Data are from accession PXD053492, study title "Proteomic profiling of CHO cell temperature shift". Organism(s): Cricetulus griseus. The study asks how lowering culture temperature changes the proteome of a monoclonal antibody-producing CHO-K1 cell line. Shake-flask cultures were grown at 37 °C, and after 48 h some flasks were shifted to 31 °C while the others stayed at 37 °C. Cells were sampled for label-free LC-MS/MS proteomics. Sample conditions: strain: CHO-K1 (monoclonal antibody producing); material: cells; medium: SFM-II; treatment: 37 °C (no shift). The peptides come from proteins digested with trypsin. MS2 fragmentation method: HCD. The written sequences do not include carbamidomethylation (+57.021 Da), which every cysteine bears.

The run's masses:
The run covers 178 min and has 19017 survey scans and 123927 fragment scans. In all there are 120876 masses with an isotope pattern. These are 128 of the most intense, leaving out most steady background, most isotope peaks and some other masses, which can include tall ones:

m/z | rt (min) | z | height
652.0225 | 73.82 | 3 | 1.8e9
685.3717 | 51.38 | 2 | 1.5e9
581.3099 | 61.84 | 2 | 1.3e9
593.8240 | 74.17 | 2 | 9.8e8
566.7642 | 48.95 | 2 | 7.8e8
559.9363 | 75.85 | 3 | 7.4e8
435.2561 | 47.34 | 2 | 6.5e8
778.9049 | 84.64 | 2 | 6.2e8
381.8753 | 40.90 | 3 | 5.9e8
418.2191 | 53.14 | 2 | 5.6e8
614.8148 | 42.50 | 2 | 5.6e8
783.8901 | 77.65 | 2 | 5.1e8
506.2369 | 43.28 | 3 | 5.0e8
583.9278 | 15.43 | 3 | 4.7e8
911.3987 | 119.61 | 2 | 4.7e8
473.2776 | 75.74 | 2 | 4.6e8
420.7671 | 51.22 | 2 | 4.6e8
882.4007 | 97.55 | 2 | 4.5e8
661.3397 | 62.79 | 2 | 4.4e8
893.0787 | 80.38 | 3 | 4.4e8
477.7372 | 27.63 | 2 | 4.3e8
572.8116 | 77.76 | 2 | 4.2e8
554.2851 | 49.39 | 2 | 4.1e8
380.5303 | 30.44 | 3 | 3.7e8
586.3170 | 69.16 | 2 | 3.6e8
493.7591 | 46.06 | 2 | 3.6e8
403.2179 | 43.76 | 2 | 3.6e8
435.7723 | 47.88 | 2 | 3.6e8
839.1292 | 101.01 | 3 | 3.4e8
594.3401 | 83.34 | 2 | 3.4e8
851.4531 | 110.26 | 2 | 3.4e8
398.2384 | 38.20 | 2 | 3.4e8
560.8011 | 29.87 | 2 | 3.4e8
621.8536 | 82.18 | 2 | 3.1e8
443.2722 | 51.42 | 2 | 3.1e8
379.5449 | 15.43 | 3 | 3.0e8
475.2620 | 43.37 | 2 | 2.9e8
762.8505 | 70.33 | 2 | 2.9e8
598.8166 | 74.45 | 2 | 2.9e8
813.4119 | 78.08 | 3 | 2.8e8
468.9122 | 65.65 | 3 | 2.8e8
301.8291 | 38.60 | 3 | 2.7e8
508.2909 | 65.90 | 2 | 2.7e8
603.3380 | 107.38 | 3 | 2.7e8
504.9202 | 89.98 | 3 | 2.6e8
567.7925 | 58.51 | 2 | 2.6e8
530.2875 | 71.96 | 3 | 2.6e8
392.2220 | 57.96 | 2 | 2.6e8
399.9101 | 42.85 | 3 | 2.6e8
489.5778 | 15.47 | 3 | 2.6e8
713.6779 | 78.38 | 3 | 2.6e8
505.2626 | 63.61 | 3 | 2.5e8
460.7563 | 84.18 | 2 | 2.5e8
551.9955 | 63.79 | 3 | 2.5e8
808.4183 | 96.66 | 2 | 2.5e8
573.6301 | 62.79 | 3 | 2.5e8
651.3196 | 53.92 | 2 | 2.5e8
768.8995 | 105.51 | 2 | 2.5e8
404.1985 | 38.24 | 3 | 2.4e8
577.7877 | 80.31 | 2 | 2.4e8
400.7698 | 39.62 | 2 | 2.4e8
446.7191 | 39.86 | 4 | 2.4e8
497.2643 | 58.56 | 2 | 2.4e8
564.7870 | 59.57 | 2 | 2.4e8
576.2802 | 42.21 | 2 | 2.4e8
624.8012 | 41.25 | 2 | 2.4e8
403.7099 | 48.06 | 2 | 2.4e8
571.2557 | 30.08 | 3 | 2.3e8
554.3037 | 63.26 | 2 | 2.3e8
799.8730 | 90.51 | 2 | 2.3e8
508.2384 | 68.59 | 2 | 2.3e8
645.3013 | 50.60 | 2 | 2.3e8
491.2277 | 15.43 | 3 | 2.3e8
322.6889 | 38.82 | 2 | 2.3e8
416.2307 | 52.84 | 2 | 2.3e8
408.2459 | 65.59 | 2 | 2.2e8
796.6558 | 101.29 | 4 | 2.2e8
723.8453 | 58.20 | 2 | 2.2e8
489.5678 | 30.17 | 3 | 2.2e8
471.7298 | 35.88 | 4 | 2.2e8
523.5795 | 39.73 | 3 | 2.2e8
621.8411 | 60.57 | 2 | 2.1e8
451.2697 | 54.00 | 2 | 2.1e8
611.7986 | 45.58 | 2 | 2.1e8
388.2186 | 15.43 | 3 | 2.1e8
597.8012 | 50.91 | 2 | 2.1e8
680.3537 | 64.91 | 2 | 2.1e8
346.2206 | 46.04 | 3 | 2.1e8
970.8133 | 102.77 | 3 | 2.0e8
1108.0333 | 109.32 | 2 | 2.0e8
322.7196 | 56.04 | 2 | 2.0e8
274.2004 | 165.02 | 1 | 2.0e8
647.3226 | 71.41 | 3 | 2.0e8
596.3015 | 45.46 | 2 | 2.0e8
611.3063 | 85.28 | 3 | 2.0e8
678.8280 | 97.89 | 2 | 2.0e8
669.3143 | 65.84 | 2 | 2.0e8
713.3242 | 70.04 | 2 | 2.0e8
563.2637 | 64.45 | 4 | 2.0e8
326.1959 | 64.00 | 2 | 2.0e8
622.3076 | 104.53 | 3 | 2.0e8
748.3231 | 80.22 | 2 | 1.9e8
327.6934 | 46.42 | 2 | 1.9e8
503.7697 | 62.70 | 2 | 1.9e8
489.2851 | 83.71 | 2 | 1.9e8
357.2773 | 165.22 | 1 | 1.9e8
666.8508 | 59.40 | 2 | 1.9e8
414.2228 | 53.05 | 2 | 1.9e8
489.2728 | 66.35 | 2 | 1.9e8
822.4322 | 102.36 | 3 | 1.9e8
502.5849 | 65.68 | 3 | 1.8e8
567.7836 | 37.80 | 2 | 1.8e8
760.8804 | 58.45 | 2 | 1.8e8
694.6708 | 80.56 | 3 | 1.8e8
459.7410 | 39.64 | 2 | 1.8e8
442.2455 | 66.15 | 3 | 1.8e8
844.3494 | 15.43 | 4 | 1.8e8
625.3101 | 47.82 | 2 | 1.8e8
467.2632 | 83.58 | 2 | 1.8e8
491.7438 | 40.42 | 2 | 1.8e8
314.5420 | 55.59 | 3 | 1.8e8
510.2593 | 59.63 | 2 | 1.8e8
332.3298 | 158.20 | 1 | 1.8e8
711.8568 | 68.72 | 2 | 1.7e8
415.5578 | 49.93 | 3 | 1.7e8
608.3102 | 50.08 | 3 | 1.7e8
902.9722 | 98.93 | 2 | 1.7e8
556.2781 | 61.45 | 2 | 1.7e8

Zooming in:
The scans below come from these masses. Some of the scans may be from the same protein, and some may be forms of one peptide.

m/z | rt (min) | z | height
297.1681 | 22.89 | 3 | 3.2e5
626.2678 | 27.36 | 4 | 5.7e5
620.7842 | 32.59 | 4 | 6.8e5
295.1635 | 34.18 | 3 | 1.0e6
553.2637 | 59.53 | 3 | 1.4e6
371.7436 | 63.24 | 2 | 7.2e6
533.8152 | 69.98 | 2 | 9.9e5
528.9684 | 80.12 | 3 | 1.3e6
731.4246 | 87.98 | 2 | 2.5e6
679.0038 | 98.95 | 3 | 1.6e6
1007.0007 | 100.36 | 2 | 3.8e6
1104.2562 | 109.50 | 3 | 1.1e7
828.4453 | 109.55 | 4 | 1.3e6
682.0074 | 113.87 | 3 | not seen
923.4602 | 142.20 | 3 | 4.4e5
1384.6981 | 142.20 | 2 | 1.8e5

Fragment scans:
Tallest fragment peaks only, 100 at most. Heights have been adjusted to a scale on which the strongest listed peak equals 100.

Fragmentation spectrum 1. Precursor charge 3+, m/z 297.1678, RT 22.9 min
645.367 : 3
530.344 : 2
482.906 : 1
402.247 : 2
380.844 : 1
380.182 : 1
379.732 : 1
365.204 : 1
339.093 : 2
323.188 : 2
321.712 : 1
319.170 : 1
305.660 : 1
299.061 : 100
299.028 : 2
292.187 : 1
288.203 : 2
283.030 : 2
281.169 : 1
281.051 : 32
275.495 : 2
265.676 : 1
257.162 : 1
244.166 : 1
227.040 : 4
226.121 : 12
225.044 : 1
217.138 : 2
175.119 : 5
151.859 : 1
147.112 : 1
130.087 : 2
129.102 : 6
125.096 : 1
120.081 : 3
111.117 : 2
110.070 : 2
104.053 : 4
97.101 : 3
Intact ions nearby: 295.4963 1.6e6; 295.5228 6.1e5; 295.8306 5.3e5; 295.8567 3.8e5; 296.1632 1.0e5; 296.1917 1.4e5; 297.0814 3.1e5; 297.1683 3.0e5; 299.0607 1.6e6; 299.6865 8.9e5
Likeliest peptide: MIDKNLR - high
Protein: Guanine nucleotide-binding protein G(i) subunit alpha-2 (GNAI2, Q3HR13)
Matched peaks:
104.053  imm. M
175.119  y(1)
217.138  a(2)
257.162  y(4)-NH3++
265.676  y(4)++
288.203  y(2)
323.188  y(5)++
379.732  y(6)++
402.247  y(3)
530.344  y(4)
645.367  y(5)

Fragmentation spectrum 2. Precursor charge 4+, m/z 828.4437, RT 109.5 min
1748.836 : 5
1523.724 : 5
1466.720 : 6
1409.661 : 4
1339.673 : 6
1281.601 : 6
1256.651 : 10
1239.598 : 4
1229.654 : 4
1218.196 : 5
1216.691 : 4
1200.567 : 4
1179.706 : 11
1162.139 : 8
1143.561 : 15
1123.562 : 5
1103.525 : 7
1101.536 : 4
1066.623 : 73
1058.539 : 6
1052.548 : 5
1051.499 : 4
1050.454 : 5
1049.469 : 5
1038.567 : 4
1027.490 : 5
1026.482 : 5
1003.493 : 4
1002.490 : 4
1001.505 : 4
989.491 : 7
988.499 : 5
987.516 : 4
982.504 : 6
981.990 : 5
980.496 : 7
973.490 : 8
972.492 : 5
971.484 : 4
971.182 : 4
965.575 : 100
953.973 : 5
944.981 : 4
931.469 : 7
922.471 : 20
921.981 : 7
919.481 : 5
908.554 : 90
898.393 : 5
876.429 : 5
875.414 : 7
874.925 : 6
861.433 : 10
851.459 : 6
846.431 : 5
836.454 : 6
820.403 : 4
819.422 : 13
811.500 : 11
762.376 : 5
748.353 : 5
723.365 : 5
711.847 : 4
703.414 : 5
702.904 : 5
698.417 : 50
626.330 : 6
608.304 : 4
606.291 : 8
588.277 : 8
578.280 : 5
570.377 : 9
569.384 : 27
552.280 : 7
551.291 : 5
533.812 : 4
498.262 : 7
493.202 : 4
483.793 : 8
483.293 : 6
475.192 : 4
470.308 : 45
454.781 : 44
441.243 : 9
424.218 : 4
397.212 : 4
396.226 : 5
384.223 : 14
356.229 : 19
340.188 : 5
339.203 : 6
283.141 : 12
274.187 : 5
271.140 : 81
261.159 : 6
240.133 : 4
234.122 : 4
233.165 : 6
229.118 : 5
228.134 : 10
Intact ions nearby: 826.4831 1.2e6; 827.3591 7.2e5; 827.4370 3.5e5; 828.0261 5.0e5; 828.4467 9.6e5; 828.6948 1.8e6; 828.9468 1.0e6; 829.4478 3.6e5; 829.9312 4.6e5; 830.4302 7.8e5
Likeliest peptide: GVNIGGAGSYIYEKPLTEGPQITGPIEVPVVR - very high
Protein: Cysteine-rich protein 2 (Crip2, A0A9J7JS12)
Matched peaks:
228.134  internal NI
229.118  internal EV
271.140  b(3)
274.187  y(2)
283.141  internal GPQ
339.203  internal PQI
340.188  internal PIE
356.229  y(3)-NH3
384.223  b(4)
424.218  b(5)-NH3
441.243  b(5)
454.781  y(8)++
470.308  y(4)
483.293  y(9)++
498.262  b(6)
533.812  y(10)++
551.291  b(7)-H2O
552.280  b(7)-NH3
569.384  y(5)
608.304  b(8)-H2O
626.330  b(8)
698.417  y(6)
702.904  y(13)++
811.500  y(7)
876.429  b(10)
908.554  y(8)
944.981  b(19)-H2O++
953.973  b(19)++
965.575  y(9)
971.484  b(11)-H2O
972.492  b(11)-NH3
989.491  b(11)
1002.490  b(20)++
1066.623  y(10)
1179.706  y(11)
1218.196  y(22)++
1281.601  b(13)

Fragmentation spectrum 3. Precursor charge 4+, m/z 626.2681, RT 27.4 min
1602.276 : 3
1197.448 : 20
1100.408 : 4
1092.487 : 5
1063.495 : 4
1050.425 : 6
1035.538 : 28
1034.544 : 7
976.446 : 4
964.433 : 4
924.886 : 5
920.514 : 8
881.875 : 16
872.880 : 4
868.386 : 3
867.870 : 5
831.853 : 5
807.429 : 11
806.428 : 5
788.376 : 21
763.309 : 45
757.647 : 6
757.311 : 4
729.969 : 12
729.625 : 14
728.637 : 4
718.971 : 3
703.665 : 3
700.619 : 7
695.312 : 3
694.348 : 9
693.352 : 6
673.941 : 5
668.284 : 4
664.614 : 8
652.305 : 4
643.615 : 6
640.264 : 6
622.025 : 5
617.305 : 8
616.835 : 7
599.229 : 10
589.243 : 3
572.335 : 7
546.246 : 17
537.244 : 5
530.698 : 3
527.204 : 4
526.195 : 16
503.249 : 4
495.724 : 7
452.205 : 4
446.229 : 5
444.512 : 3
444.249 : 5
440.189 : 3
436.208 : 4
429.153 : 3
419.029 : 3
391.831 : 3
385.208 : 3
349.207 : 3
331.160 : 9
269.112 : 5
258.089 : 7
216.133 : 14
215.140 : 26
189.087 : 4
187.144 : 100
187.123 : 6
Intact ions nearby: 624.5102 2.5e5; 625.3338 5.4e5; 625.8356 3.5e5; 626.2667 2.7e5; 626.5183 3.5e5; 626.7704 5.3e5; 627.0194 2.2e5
Likeliest peptide: TLTSGGHAEHEGKPYCNHPCYS - high
Protein: a variant or close relative of Cysteine-rich protein 2 (Crip2, A0A9J7JS12)
Matched peaks:
187.144  a(2)
189.087  internal TS
215.140  b(2)
258.089  internal PC
269.112  y(2)
331.160  b(10)+++
385.208  b(4)-H2O
526.195  y(4)
599.229  y(9)++
622.025  precursor-NH3++++
700.619  y(18)+++
729.625  y(19)+++
763.309  y(20)+++
924.886  y(15)++
1050.425  y(18)++
1100.408  y(8)
1197.448  y(9)

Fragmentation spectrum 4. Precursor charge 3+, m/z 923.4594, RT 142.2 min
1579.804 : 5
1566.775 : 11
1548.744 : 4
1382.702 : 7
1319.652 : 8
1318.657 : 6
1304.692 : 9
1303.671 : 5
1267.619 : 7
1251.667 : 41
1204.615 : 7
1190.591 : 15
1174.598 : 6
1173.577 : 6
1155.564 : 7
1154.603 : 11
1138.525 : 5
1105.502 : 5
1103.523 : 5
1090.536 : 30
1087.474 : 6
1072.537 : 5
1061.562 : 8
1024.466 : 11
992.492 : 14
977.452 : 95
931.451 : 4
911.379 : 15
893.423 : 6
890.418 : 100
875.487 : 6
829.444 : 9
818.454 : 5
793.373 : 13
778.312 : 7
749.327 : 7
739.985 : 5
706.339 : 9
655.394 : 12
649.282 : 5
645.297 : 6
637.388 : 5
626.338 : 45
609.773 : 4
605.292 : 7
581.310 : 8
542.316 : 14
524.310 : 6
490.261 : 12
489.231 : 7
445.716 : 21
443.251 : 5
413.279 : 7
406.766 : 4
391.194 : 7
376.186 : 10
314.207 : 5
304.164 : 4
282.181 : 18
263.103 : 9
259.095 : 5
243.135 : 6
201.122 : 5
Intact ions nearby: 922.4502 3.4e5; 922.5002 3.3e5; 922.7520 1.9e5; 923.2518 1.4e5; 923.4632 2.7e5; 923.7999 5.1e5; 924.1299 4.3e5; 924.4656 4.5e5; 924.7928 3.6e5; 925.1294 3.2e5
Likeliest peptide: VSLLEIYNEELFDLLSPSTDVSER - high
Protein: Kinesin-like protein KIF11 (LOC113839111, A0A9J7HDL4)
Matched peaks:
201.122  internal SL
243.135  internal LE
259.095  internal EE
263.103  internal FD
282.181  b(3)-H2O
304.164  y(2)
314.207  internal SLL
376.186  internal LFD
391.194  y(3)
413.279  b(4)
443.251  internal SLLE
445.716  y(8)++
489.231  y(9)++
490.261  y(4)
524.310  b(5)-H2O
542.316  b(5)
605.292  y(5)
637.388  b(6)-H2O
655.394  b(6)
706.339  y(6)
793.373  y(7)
818.454  b(7)
890.418  y(8)
977.452  y(9)
1061.562  b(9)
1072.537  y(10)-H2O
1090.536  y(10)
1173.577  b(10)-NH3
1190.591  b(10)
1303.671  b(11)
1318.657  y(12)
1319.652  y(12) isotope
1548.744  b(13)-NH3

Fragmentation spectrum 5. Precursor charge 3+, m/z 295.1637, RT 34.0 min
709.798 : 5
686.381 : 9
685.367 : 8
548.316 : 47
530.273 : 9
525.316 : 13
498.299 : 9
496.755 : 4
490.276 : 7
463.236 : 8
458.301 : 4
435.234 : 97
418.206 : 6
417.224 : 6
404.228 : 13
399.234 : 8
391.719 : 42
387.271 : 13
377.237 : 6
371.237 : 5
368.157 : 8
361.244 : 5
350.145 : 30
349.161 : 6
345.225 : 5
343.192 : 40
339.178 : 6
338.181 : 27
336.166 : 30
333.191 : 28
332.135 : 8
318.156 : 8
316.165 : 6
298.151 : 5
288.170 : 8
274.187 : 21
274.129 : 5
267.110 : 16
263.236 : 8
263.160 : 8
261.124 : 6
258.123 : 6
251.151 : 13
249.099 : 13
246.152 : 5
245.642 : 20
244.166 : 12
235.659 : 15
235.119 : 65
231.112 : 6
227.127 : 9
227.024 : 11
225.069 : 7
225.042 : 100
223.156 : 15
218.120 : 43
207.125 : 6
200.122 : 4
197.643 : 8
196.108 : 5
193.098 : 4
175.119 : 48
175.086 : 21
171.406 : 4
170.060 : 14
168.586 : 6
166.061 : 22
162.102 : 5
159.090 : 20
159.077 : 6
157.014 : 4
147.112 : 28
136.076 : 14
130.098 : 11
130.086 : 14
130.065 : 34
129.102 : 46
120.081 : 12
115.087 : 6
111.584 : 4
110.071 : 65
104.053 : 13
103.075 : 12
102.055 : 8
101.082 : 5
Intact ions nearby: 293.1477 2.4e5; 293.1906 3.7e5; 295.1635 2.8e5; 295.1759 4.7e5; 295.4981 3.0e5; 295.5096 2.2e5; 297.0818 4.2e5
Likeliest peptide: TPHIPYR - very high
Protein: Kinesin-like protein KIF11 (LOC113839111, A0A9J7HDL4)
Matched peaks:
110.071  imm. H
136.076  imm. Y
168.586  b(3)++
175.119  y(1)
218.120  y(3)++
318.156  b(3)-H2O
336.166  b(3)
338.181  y(2)
343.192  y(5)++
391.719  y(6)++
417.224  y(3)-H2O
418.206  y(3)-NH3
435.234  y(3)
548.316  y(4)

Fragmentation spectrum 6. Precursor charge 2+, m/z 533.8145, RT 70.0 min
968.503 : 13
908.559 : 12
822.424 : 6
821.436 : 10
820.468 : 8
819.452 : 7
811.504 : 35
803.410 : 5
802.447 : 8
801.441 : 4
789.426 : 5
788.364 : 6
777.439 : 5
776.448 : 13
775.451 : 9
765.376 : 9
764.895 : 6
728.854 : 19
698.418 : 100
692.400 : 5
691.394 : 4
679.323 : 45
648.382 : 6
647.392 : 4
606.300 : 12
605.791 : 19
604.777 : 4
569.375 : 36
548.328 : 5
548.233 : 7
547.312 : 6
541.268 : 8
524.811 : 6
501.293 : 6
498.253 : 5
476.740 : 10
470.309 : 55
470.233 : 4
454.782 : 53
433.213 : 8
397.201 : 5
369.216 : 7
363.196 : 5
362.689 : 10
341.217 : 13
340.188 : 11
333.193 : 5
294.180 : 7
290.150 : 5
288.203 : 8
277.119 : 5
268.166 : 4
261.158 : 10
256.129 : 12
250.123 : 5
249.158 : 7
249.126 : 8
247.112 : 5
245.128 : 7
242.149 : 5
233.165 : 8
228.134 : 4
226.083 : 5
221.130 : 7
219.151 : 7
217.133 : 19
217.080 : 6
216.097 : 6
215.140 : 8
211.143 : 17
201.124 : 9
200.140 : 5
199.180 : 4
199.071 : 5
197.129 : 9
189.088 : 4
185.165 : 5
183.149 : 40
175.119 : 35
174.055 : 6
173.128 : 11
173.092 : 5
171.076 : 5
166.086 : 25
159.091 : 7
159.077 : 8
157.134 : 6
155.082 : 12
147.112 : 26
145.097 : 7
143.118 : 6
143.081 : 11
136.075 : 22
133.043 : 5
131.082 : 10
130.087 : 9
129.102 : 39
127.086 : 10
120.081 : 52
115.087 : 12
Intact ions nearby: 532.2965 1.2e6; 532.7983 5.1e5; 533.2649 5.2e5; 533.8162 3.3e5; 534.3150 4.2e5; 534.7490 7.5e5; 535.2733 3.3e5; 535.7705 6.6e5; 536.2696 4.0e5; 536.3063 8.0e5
Compared with scan 2, this peptide measures about 2244.13 Da lighter. Shared peaks include scan 2's y(4), y(5), y(6), y(7), y(8) and y(8)++.
Likeliest peptide: TGPIEVPVVR - very high
Protein: Cysteine-rich protein 2 (Crip2, A0A9J7JS12)
Matched peaks:
131.082  a(2)
159.077  b(2)
175.119  y(1)
228.134  a(3)
256.129  b(3)
268.166  internal GPI
340.188  internal PIE
341.217  a(4)
369.216  b(4)
454.782  y(8)++
470.309  y(4)
498.253  b(5)
524.811  precursor-H2O++
569.375  y(5)
698.418  y(6)
811.504  y(7)
908.559  y(8)

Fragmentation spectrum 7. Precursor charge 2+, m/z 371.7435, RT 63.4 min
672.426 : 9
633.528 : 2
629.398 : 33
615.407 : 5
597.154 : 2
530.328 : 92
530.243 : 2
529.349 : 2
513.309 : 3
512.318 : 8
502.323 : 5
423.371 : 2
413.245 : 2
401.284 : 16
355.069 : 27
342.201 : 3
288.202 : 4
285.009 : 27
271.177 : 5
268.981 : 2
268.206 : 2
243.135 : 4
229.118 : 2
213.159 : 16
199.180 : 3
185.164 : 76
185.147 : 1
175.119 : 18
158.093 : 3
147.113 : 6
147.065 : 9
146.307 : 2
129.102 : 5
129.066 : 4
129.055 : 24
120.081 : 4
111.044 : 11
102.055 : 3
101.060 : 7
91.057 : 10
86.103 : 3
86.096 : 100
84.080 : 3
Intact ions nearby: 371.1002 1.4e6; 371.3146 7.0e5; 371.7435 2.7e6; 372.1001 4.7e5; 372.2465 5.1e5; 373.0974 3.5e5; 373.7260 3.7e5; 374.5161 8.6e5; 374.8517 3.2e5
Likeliest peptide: not identified

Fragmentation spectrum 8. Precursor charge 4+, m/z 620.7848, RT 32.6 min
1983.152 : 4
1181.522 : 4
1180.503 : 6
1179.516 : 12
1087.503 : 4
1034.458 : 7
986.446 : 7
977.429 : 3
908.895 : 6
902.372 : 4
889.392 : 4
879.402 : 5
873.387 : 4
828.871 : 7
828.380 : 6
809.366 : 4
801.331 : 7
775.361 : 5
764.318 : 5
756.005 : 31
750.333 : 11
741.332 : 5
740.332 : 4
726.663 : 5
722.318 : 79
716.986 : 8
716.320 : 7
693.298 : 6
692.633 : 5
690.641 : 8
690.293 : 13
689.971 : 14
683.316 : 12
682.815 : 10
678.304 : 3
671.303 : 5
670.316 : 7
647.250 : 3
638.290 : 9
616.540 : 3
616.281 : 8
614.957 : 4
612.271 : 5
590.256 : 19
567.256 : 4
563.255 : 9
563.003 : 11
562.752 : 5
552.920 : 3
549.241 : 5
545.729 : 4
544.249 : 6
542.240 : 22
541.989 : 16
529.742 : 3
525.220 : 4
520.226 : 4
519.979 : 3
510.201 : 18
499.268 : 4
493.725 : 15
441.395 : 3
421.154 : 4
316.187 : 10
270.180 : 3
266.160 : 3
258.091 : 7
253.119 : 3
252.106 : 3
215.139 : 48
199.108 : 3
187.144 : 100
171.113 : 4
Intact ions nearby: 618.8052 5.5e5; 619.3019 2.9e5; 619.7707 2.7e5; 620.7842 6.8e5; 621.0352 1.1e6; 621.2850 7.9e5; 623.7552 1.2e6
Likeliest peptide: TLTPGGHAEHDGKPFCHKPCYA - very high
Protein: Cysteine-rich protein 2 (Crip2, A0A9J7JS12)
Matched peaks:
171.113  internal TP-CO
187.144  a(2)
199.108  internal TP
215.139  b(2)
253.119  y(2)
258.091  internal PC
266.160  internal HK
316.187  b(3)
421.154  internal PCY
510.201  y(4)
541.989  y(19)++++
542.240  y(19)++++ isotope
549.241  internal PGGHAE
567.256  y(20)++++
590.256  y(9)++
614.957  b(17)+++
616.281  precursor-H2O++++
616.540  precursor-NH3++++
638.290  y(5)
670.316  internal PFCHK
682.815  y(11)++
683.316  y(11)++ isotope
689.971  y(18)+++
722.318  y(19)+++
740.332  y(12)++
756.005  y(20)+++
775.361  y(6)
873.387  y(14)++
908.895  y(15)++
977.429  y(16)++
1034.458  y(18)++
1179.516  y(9)
1181.522  y(21)-NH3++

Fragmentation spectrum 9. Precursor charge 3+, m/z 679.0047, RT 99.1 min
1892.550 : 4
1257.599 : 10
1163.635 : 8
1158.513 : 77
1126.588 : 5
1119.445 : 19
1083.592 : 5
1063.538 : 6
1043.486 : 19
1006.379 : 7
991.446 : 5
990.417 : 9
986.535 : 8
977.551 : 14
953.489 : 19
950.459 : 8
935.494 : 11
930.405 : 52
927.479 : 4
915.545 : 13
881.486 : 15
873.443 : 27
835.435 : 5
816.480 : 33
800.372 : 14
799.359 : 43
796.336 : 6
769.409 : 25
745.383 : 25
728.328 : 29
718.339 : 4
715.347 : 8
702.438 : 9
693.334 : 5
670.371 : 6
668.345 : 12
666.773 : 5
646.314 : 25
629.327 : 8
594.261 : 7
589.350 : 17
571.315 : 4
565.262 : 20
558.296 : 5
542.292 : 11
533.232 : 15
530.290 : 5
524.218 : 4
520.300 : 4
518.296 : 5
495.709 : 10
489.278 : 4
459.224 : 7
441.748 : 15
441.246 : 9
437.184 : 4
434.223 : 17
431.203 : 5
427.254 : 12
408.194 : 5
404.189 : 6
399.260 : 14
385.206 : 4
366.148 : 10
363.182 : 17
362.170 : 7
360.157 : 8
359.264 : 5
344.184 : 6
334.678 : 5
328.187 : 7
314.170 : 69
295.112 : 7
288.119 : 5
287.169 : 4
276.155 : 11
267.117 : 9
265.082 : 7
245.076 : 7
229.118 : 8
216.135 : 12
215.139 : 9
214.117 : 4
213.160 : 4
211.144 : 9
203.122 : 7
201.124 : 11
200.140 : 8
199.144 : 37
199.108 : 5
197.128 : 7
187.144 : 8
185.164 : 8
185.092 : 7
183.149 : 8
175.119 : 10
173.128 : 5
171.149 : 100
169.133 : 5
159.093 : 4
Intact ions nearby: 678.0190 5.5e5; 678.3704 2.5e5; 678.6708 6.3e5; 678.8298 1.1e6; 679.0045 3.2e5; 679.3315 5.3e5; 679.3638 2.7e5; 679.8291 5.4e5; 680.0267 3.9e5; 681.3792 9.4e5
Likeliest peptide: IPHFGYCDEVNLTELVK picked at isotope +1 - high
Protein: Dihydrolipoamide acetyltransferase component of pyruvate dehydrogenase complex (LOC100759869, A0A9J7F613)
Matched peaks:
183.149  a(2)
211.144  b(2)
359.264  y(3)
495.709  b(8)++
571.315  y(10)-H2O++
589.350  y(5)
702.438  y(6)
715.347  b(6)
816.480  y(7)
915.545  y(8)
990.417  b(8)
1119.445  b(9)

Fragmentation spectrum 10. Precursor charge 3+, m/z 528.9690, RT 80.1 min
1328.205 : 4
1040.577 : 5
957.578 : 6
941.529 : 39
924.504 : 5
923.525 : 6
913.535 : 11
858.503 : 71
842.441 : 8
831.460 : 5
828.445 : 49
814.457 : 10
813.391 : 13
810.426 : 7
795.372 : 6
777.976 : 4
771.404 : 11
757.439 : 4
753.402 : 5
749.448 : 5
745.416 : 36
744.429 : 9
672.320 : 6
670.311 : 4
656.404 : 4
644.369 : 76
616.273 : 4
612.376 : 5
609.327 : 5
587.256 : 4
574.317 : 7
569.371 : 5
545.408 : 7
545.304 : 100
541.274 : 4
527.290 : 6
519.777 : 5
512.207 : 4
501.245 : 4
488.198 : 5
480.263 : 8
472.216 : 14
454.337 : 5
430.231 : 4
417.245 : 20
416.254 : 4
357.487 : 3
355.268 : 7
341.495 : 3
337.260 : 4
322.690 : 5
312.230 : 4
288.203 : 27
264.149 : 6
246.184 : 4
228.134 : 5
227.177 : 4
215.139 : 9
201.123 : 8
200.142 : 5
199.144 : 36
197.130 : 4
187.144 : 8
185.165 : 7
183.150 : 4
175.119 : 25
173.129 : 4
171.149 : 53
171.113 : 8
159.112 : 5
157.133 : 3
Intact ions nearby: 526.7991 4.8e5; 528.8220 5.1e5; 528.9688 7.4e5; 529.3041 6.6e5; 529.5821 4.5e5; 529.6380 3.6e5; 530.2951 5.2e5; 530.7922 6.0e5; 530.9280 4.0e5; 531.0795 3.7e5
Likeliest peptide: KLIVDSDGLVQELR - very high
Protein: Kinesin-like protein KIF11 (LOC113839111, A0A9J7HDL4)
Matched peaks:
171.113  internal GL
175.119  y(1)
227.177  internal LI
228.134  internal VQ
264.149  y(4)-H2O++
288.203  y(2)
322.690  y(5)++
337.260  b(3)-H2O
355.268  b(3)
417.245  y(3)
454.337  b(4)
527.290  y(4)-H2O
545.304  y(4)
569.371  b(5)
644.369  y(5)
656.404  b(6)
828.445  b(8)
913.535  a(9)
923.525  b(9)-H2O
924.504  b(9)-NH3
941.529  b(9)

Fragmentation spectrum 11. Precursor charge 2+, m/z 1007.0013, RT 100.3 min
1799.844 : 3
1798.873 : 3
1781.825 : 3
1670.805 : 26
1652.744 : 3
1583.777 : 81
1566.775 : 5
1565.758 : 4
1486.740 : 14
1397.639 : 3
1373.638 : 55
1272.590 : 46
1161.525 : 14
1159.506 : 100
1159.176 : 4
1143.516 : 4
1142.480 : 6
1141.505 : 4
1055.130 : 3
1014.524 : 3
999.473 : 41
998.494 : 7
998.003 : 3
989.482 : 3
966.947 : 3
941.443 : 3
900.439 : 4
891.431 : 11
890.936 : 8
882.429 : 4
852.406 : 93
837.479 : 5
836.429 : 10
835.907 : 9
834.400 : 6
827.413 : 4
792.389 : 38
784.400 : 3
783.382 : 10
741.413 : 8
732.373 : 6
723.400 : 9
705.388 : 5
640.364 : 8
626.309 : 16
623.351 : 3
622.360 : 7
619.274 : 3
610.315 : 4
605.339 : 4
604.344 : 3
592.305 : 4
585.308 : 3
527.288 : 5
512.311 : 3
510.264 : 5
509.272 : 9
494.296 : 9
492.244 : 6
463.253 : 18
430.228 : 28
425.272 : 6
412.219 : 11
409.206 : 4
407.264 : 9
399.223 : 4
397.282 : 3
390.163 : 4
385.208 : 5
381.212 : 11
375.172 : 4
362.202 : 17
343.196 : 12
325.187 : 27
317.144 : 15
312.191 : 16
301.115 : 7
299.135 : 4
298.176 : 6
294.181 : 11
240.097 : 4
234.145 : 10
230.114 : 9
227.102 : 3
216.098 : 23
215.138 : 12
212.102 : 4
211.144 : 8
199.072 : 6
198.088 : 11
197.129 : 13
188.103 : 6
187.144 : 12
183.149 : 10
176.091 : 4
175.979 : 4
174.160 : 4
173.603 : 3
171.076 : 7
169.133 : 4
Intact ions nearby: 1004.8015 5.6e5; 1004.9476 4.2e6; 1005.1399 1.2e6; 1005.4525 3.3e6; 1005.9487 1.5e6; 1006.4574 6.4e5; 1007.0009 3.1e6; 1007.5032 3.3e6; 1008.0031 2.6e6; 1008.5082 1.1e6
Likeliest peptide: ITQSPLTICFPEYTGASK - very high
Protein: Guanine nucleotide-binding protein G(i) subunit alpha-2 (GNAI2, Q3HR13)
Matched peaks:
183.149  internal PL-CO
187.144  a(2)
188.103  internal QS-CO
197.129  b(2)-H2O
198.088  internal QS-H2O
211.144  internal PL
212.102  internal TQ-H2O
215.138  b(2)
216.098  internal QS
227.102  internal PE
230.114  internal TQ
234.145  y(2)
294.181  internal PLT-H2O
298.176  internal SPL
299.135  internal TQS-H2O
312.191  internal PLT
317.144  internal TQS
325.187  b(3)-H2O
343.196  b(3)
362.202  y(4)
390.163  internal PEY
399.223  internal SPLT
412.219  b(4)-H2O
425.272  internal PLTI
430.228  b(4)
463.253  y(5)
509.272  b(5)-H2O
527.288  b(5)
585.308  internal PLTIC
619.274  internal PEYTGA
622.360  b(6)-H2O
626.309  y(6)
640.364  b(6)
723.400  b(7)-H2O
732.373  internal PLTICF
741.413  b(7)
783.382  y(14)-H2O++
792.389  y(14)++
834.400  y(8)-H2O
835.907  y(15)++
837.479  b(8)-NH3
852.406  y(8)
890.936  y(16)-H2O++
891.431  y(16)-NH3++
941.443  y(17)-H2O++
998.003  precursor-H2O++
998.494  precursor-NH3++
999.473  y(9)
1014.524  b(9)
1141.505  y(10)-H2O
1142.480  y(10)-NH3
1159.506  y(10)
1272.590  y(11)
1373.638  y(12)
1565.758  y(14)-H2O
1583.777  y(14)
1670.805  y(15)
1781.825  y(16)-NH3
1798.873  y(16)

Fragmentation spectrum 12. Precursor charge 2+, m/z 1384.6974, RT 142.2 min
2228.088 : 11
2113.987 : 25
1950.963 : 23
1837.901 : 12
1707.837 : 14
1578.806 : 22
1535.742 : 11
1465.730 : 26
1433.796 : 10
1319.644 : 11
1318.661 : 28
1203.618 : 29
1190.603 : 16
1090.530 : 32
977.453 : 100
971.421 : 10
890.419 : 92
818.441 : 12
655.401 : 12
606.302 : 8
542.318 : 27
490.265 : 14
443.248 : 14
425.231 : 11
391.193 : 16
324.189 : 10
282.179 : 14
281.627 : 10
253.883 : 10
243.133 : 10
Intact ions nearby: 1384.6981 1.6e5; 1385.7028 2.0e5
The same neutral mass as scan 4, at another charge and at about the same time. Shared peaks include scan 4's b(6), b(10), y(3), y(4), y(8), y(9), y(10) and y(12).
Likeliest peptide: VSLLEIYNEELFDLLSPSTDVSER - very high
Protein: Kinesin-like protein KIF11 (LOC113839111, A0A9J7HDL4)
Matched peaks:
243.133  internal LE
282.179  b(3)-H2O
391.193  y(3)
443.248  internal SLLE
490.265  y(4)
542.318  b(5)
655.401  b(6)
890.419  y(8)
977.453  y(9)
1090.530  y(10)
1190.603  b(10)
1203.618  y(11)
1318.661  y(12)
1465.730  y(13)
1578.806  y(14)
1707.837  y(15)
2113.987  y(18)

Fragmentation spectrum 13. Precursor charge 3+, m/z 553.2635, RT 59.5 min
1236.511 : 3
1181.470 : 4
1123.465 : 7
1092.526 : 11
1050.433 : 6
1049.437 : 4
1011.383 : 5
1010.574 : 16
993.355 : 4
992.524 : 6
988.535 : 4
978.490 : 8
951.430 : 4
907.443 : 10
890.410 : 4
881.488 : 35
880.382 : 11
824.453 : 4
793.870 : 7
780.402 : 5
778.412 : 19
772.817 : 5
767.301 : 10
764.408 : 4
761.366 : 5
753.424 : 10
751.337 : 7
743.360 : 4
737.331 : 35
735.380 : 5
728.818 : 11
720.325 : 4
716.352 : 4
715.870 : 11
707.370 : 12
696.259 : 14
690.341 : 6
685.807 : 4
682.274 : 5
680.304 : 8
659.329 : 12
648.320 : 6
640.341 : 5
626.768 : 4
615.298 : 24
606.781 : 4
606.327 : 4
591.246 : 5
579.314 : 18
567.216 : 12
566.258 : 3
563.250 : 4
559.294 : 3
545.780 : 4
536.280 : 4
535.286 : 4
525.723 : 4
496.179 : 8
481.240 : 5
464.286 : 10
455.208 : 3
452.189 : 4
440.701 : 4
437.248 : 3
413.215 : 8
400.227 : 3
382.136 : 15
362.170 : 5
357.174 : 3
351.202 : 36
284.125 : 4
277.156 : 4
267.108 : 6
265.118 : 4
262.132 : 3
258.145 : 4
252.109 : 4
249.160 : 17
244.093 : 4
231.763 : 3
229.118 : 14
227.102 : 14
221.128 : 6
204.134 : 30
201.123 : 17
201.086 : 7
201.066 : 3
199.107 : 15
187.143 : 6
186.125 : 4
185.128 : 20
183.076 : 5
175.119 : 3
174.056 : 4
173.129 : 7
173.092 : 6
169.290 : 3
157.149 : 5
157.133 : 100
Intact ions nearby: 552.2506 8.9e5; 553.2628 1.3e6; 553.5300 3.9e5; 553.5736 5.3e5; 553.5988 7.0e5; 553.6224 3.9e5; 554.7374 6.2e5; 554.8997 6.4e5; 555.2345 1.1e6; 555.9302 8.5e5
Likeliest peptide: AIDEHNAEAQDIFGK - very high
Protein: Kinesin-like protein KIF11 (LOC113839111, A0A9J7HDL4)
Matched peaks:
157.133  a(2)
173.092  internal AE-CO
183.076  internal AE-H2O
185.128  b(2)
186.125  y(2)-H2O
201.086  internal AE
201.123  internal ID-CO
204.134  y(2)
229.118  internal ID
244.093  internal QD
252.109  internal HN
267.108  internal EH
351.202  y(3)
357.174  internal QDI
382.136  internal DEH
440.701  b(8)++
452.189  internal EHNA
464.286  y(4)
481.240  y(9)-NH3++
496.179  internal DEHN
566.258  b(5)
579.314  y(5)
606.781  y(11)-NH3++
615.298  y(11)++
680.304  b(6)
690.341  y(6)-NH3
707.370  y(6)
728.818  y(13)-NH3++
737.331  y(13)++
751.337  b(7)
778.412  y(7)
793.870  y(14)++
880.382  b(8)
890.410  y(8)-NH3
907.443  y(8)
951.430  b(9)
978.490  y(9)
1092.526  y(10)

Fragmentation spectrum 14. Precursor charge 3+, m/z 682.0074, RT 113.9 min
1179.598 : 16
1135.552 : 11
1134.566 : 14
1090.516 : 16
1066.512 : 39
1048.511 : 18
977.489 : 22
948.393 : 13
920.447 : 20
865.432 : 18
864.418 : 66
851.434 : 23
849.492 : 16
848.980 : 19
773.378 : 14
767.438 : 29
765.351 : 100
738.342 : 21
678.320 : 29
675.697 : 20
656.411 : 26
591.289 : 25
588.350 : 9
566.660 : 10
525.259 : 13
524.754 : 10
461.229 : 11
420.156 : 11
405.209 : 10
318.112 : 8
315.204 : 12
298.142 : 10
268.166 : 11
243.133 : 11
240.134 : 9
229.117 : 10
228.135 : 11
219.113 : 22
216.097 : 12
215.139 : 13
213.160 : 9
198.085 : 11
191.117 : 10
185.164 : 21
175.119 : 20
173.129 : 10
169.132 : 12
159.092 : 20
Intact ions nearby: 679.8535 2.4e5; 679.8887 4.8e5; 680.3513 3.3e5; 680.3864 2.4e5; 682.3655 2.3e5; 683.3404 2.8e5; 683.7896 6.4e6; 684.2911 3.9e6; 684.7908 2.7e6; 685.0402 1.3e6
Likeliest peptide: ETHLQELSQLVSSWTER picked at isotope +1 - very high
Protein: Kinesin-like protein KIF11 (LOC113839111, A0A9J7HDL4)
Matched peaks:
159.092  imm. W
175.119  y(1)
185.164  internal LV-CO
213.160  internal LV
215.139  internal EL-CO
216.097  internal SQ
243.133  internal EL
405.209  y(3)
524.754  b(9)-H2O++
525.259  b(9)-H2O++ isotope
591.289  y(4)
678.320  y(5)
738.342  b(6)
765.351  y(6)
773.378  y(13)-NH3++
851.434  b(7)
864.418  y(7)
920.447  b(8)-H2O
1048.511  b(9)-H2O
1066.512  b(9)
1179.598  b(10)

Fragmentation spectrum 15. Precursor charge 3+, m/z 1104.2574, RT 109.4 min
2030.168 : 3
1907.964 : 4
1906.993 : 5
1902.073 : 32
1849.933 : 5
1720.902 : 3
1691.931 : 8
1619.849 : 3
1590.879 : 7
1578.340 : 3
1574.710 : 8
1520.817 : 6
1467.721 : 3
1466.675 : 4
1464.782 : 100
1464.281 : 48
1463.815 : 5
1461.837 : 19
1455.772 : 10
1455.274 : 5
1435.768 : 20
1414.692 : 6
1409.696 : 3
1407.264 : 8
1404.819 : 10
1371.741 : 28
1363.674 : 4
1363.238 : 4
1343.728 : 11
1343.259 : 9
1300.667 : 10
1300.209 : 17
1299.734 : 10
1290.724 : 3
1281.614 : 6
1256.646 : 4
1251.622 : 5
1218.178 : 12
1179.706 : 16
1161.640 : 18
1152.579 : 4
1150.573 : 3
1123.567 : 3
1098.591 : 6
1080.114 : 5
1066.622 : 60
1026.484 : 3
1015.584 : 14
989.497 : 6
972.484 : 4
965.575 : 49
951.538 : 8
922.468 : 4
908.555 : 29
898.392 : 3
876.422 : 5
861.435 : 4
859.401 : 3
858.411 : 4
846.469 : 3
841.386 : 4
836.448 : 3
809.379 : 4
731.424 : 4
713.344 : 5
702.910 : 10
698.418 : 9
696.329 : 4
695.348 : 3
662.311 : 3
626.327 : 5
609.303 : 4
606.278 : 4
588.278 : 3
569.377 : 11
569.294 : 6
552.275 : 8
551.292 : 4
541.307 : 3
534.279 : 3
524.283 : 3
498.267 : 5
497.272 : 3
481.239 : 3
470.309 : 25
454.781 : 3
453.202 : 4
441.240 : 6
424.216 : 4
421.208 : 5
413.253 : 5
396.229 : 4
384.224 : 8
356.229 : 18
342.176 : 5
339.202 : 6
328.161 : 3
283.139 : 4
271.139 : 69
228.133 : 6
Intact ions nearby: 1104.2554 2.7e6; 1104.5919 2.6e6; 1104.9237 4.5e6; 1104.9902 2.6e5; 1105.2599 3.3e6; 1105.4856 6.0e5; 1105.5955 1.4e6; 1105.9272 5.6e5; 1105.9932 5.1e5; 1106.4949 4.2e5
Same neutral mass as scan 2, at another charge and at about the same time. Shared peaks include that scan's y(6), y(8), y(8)++, y(9), y(10), y(11), y(13)++ and y(22)++.
Likeliest peptide: GVNIGGAGSYIYEKPLTEGPQITGPIEVPVVR - very high
Protein: Cysteine-rich protein 2 (Crip2, A0A9J7JS12)
Matched peaks:
228.133  internal NI
271.139  b(3)
283.139  internal GPQ
339.202  internal PQI
342.176  internal NIGG
356.229  y(3)-NH3
384.224  b(4)
413.253  a(5)
421.208  internal YEK
424.216  b(5)-NH3
441.240  b(5)
454.781  y(8)++
470.309  y(4)
481.239  b(6)-NH3
497.272  internal PQITG
498.267  b(6)
541.307  a(7)
551.292  b(7)-H2O
552.275  b(7)-NH3
569.294  b(7)
569.377  y(5)
609.303  b(8)-NH3
626.327  b(8)
695.348  b(9)-H2O
696.329  b(9)-NH3
698.418  y(6)
702.910  y(13)++
731.424  y(14)++
846.469  y(16)++
858.411  b(10)-H2O
859.401  b(10)-NH3
876.422  b(10)
908.555  y(8)
951.538  y(18)++
965.575  y(9)
972.484  b(11)-NH3
989.497  b(11)
1015.584  y(19)++
1066.622  y(10)
1080.114  y(20)++
1098.591  precursor-NH3+++
1152.579  b(12)
1161.640  y(21)++
1179.706  y(11)
1218.178  y(22)++
1281.614  b(13)
1290.724  y(12)-NH3
1363.238  y(25)-NH3++
1371.741  y(25)++
1404.819  y(13)
1407.264  y(26)++
1409.696  b(14)
1435.768  y(27)++
1455.274  y(28)-H2O++
1455.772  y(28)-NH3++
1461.837  y(14)
1464.281  y(28)++
1464.782  y(28)++ isotope
1520.817  y(29)++
1590.879  y(15)
1619.849  b(16)
1691.931  y(16)
1720.902  b(17)
1849.933  b(18)
1902.073  y(18)
2030.168  y(19)
Another precursor seems to contribute: YDQDLCYTDILFTEQER, charge 2, m/z 1104.98; its peaks: y(5) 662.311, y(6) 809.379, y(7) 922.468, y(9) 1150.573, y(10) 1251.622, y(11) 1414.692, y(12) 1574.710

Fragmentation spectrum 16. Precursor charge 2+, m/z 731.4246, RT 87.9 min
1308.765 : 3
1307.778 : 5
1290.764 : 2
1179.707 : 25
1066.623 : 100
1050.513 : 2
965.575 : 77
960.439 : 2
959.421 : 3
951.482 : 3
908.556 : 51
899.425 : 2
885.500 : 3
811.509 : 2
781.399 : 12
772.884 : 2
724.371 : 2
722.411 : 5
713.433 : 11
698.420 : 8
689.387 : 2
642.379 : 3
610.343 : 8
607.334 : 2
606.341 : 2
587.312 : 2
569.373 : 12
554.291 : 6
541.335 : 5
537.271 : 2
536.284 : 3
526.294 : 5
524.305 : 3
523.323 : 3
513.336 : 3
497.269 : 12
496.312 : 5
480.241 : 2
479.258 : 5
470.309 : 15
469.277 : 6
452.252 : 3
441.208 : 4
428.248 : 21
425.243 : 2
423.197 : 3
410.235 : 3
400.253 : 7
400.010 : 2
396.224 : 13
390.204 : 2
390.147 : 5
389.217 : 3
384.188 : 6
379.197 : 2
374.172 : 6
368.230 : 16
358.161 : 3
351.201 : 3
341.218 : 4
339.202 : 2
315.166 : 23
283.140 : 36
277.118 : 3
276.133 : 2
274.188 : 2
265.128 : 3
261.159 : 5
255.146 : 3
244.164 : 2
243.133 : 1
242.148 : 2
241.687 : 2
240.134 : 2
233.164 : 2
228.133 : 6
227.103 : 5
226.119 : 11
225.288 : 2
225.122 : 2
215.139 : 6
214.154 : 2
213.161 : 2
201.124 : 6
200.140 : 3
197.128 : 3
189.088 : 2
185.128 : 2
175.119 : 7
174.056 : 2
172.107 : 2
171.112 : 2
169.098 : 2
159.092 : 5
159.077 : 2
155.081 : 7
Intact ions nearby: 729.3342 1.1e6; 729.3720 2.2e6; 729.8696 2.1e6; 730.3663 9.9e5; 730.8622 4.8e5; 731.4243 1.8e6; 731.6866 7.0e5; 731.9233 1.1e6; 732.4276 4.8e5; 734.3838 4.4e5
Compared with scan 6, the neutral mass is about 395.22 Da heavier. Shared peaks include scan 6's y(1), y(4), y(5), y(6), y(7) and y(8). Shifted by that mass: that scan's b(2) to 554.291 (b(6) here).
Likeliest peptide: GPQITGPIEVPVVR - very high
Protein: Cysteine-rich protein 2 (Crip2, A0A9J7JS12)
Matched peaks:
155.081  b(2)
159.077  internal TG
175.119  y(1)
197.128  internal VP
214.154  internal QI-CO
215.139  internal IT
225.122  internal IE-H2O
226.119  internal PQ
242.148  internal QI
243.133  internal IE
255.146  a(3)
265.128  b(3)-H2O
274.188  y(2)
283.140  b(3)
339.202  internal PQI
368.230  a(4)
379.197  b(4)-NH3
396.224  b(4)
469.277  a(5)
470.309  y(4)
479.258  b(5)-H2O
480.241  b(5)-NH3
497.269  b(5)
526.294  a(6)
536.284  b(6)-H2O
537.271  b(6)-NH3
554.291  b(6)
569.373  y(5)
698.420  y(6)
722.411  precursor-H2O++
811.509  y(7)
908.556  y(8)
965.575  y(9)
1066.623  y(10)
1179.707  y(11)
1307.778  y(12)

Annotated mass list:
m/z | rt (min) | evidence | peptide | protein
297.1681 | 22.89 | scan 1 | MIDKNLR | GNAI2
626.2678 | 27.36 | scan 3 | TLTSGGHAEHEGKPYCNHPCYS | a variant or close relative of Crip2
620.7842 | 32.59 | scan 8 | TLTPGGHAEHDGKPFCHKPCYA | Crip2
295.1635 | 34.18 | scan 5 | TPHIPYR | Kinesin-like protein KIF11 (A0A9J7HDL4)
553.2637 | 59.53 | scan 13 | AIDEHNAEAQDIFGK | Kinesin-like protein KIF11 (A0A9J7HDL4)
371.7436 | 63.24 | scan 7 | unlabelled | -
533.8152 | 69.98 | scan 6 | TGPIEVPVVR | Crip2
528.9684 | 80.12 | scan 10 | KLIVDSDGLVQELR | Kinesin-like protein KIF11 (A0A9J7HDL4)
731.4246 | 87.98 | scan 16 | GPQITGPIEVPVVR | Crip2
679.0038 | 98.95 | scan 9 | IPHFGYCDEVNLTELVK picked at isotope +1 | Dihydrolipoamide acetyltransferase component of pyruvate dehydrogenase complex (A0A9J7F613)
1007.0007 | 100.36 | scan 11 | ITQSPLTICFPEYTGASK | GNAI2
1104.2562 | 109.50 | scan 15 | GVNIGGAGSYIYEKPLTEGPQITGPIEVPVVR | Crip2
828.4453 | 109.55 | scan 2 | GVNIGGAGSYIYEKPLTEGPQITGPIEVPVVR | Crip2
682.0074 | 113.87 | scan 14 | ETHLQELSQLVSSWTER picked at isotope +1 | Kinesin-like protein KIF11 (A0A9J7HDL4)
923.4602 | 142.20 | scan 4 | VSLLEIYNEELFDLLSPSTDVSER | Kinesin-like protein KIF11 (A0A9J7HDL4)
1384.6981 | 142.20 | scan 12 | VSLLEIYNEELFDLLSPSTDVSER | Kinesin-like protein KIF11 (A0A9J7HDL4)

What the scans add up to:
- Scans 1 and 11: 2 peptides of Guanine nucleotide-binding protein G(i) subunit alpha-2 (GNAI2, Q3HR13). These scans cover residues 18-24 and 279-296 of its 355 residues.
- Scans 2, 3, 6, 8, 15 and 16: 5 peptides of Cysteine-rich protein 2 (Crip2, A0A9J7JS12) or of its close relatives.
- Scans 4, 5, 10, 12, 13 and 14: 5 peptides of Kinesin-like protein KIF11 (LOC113839111, A0A9J7HDL4). These scans cover residues 158-181, 306-312, 522-536, 716-732 and 771-784 of its 1051 residues.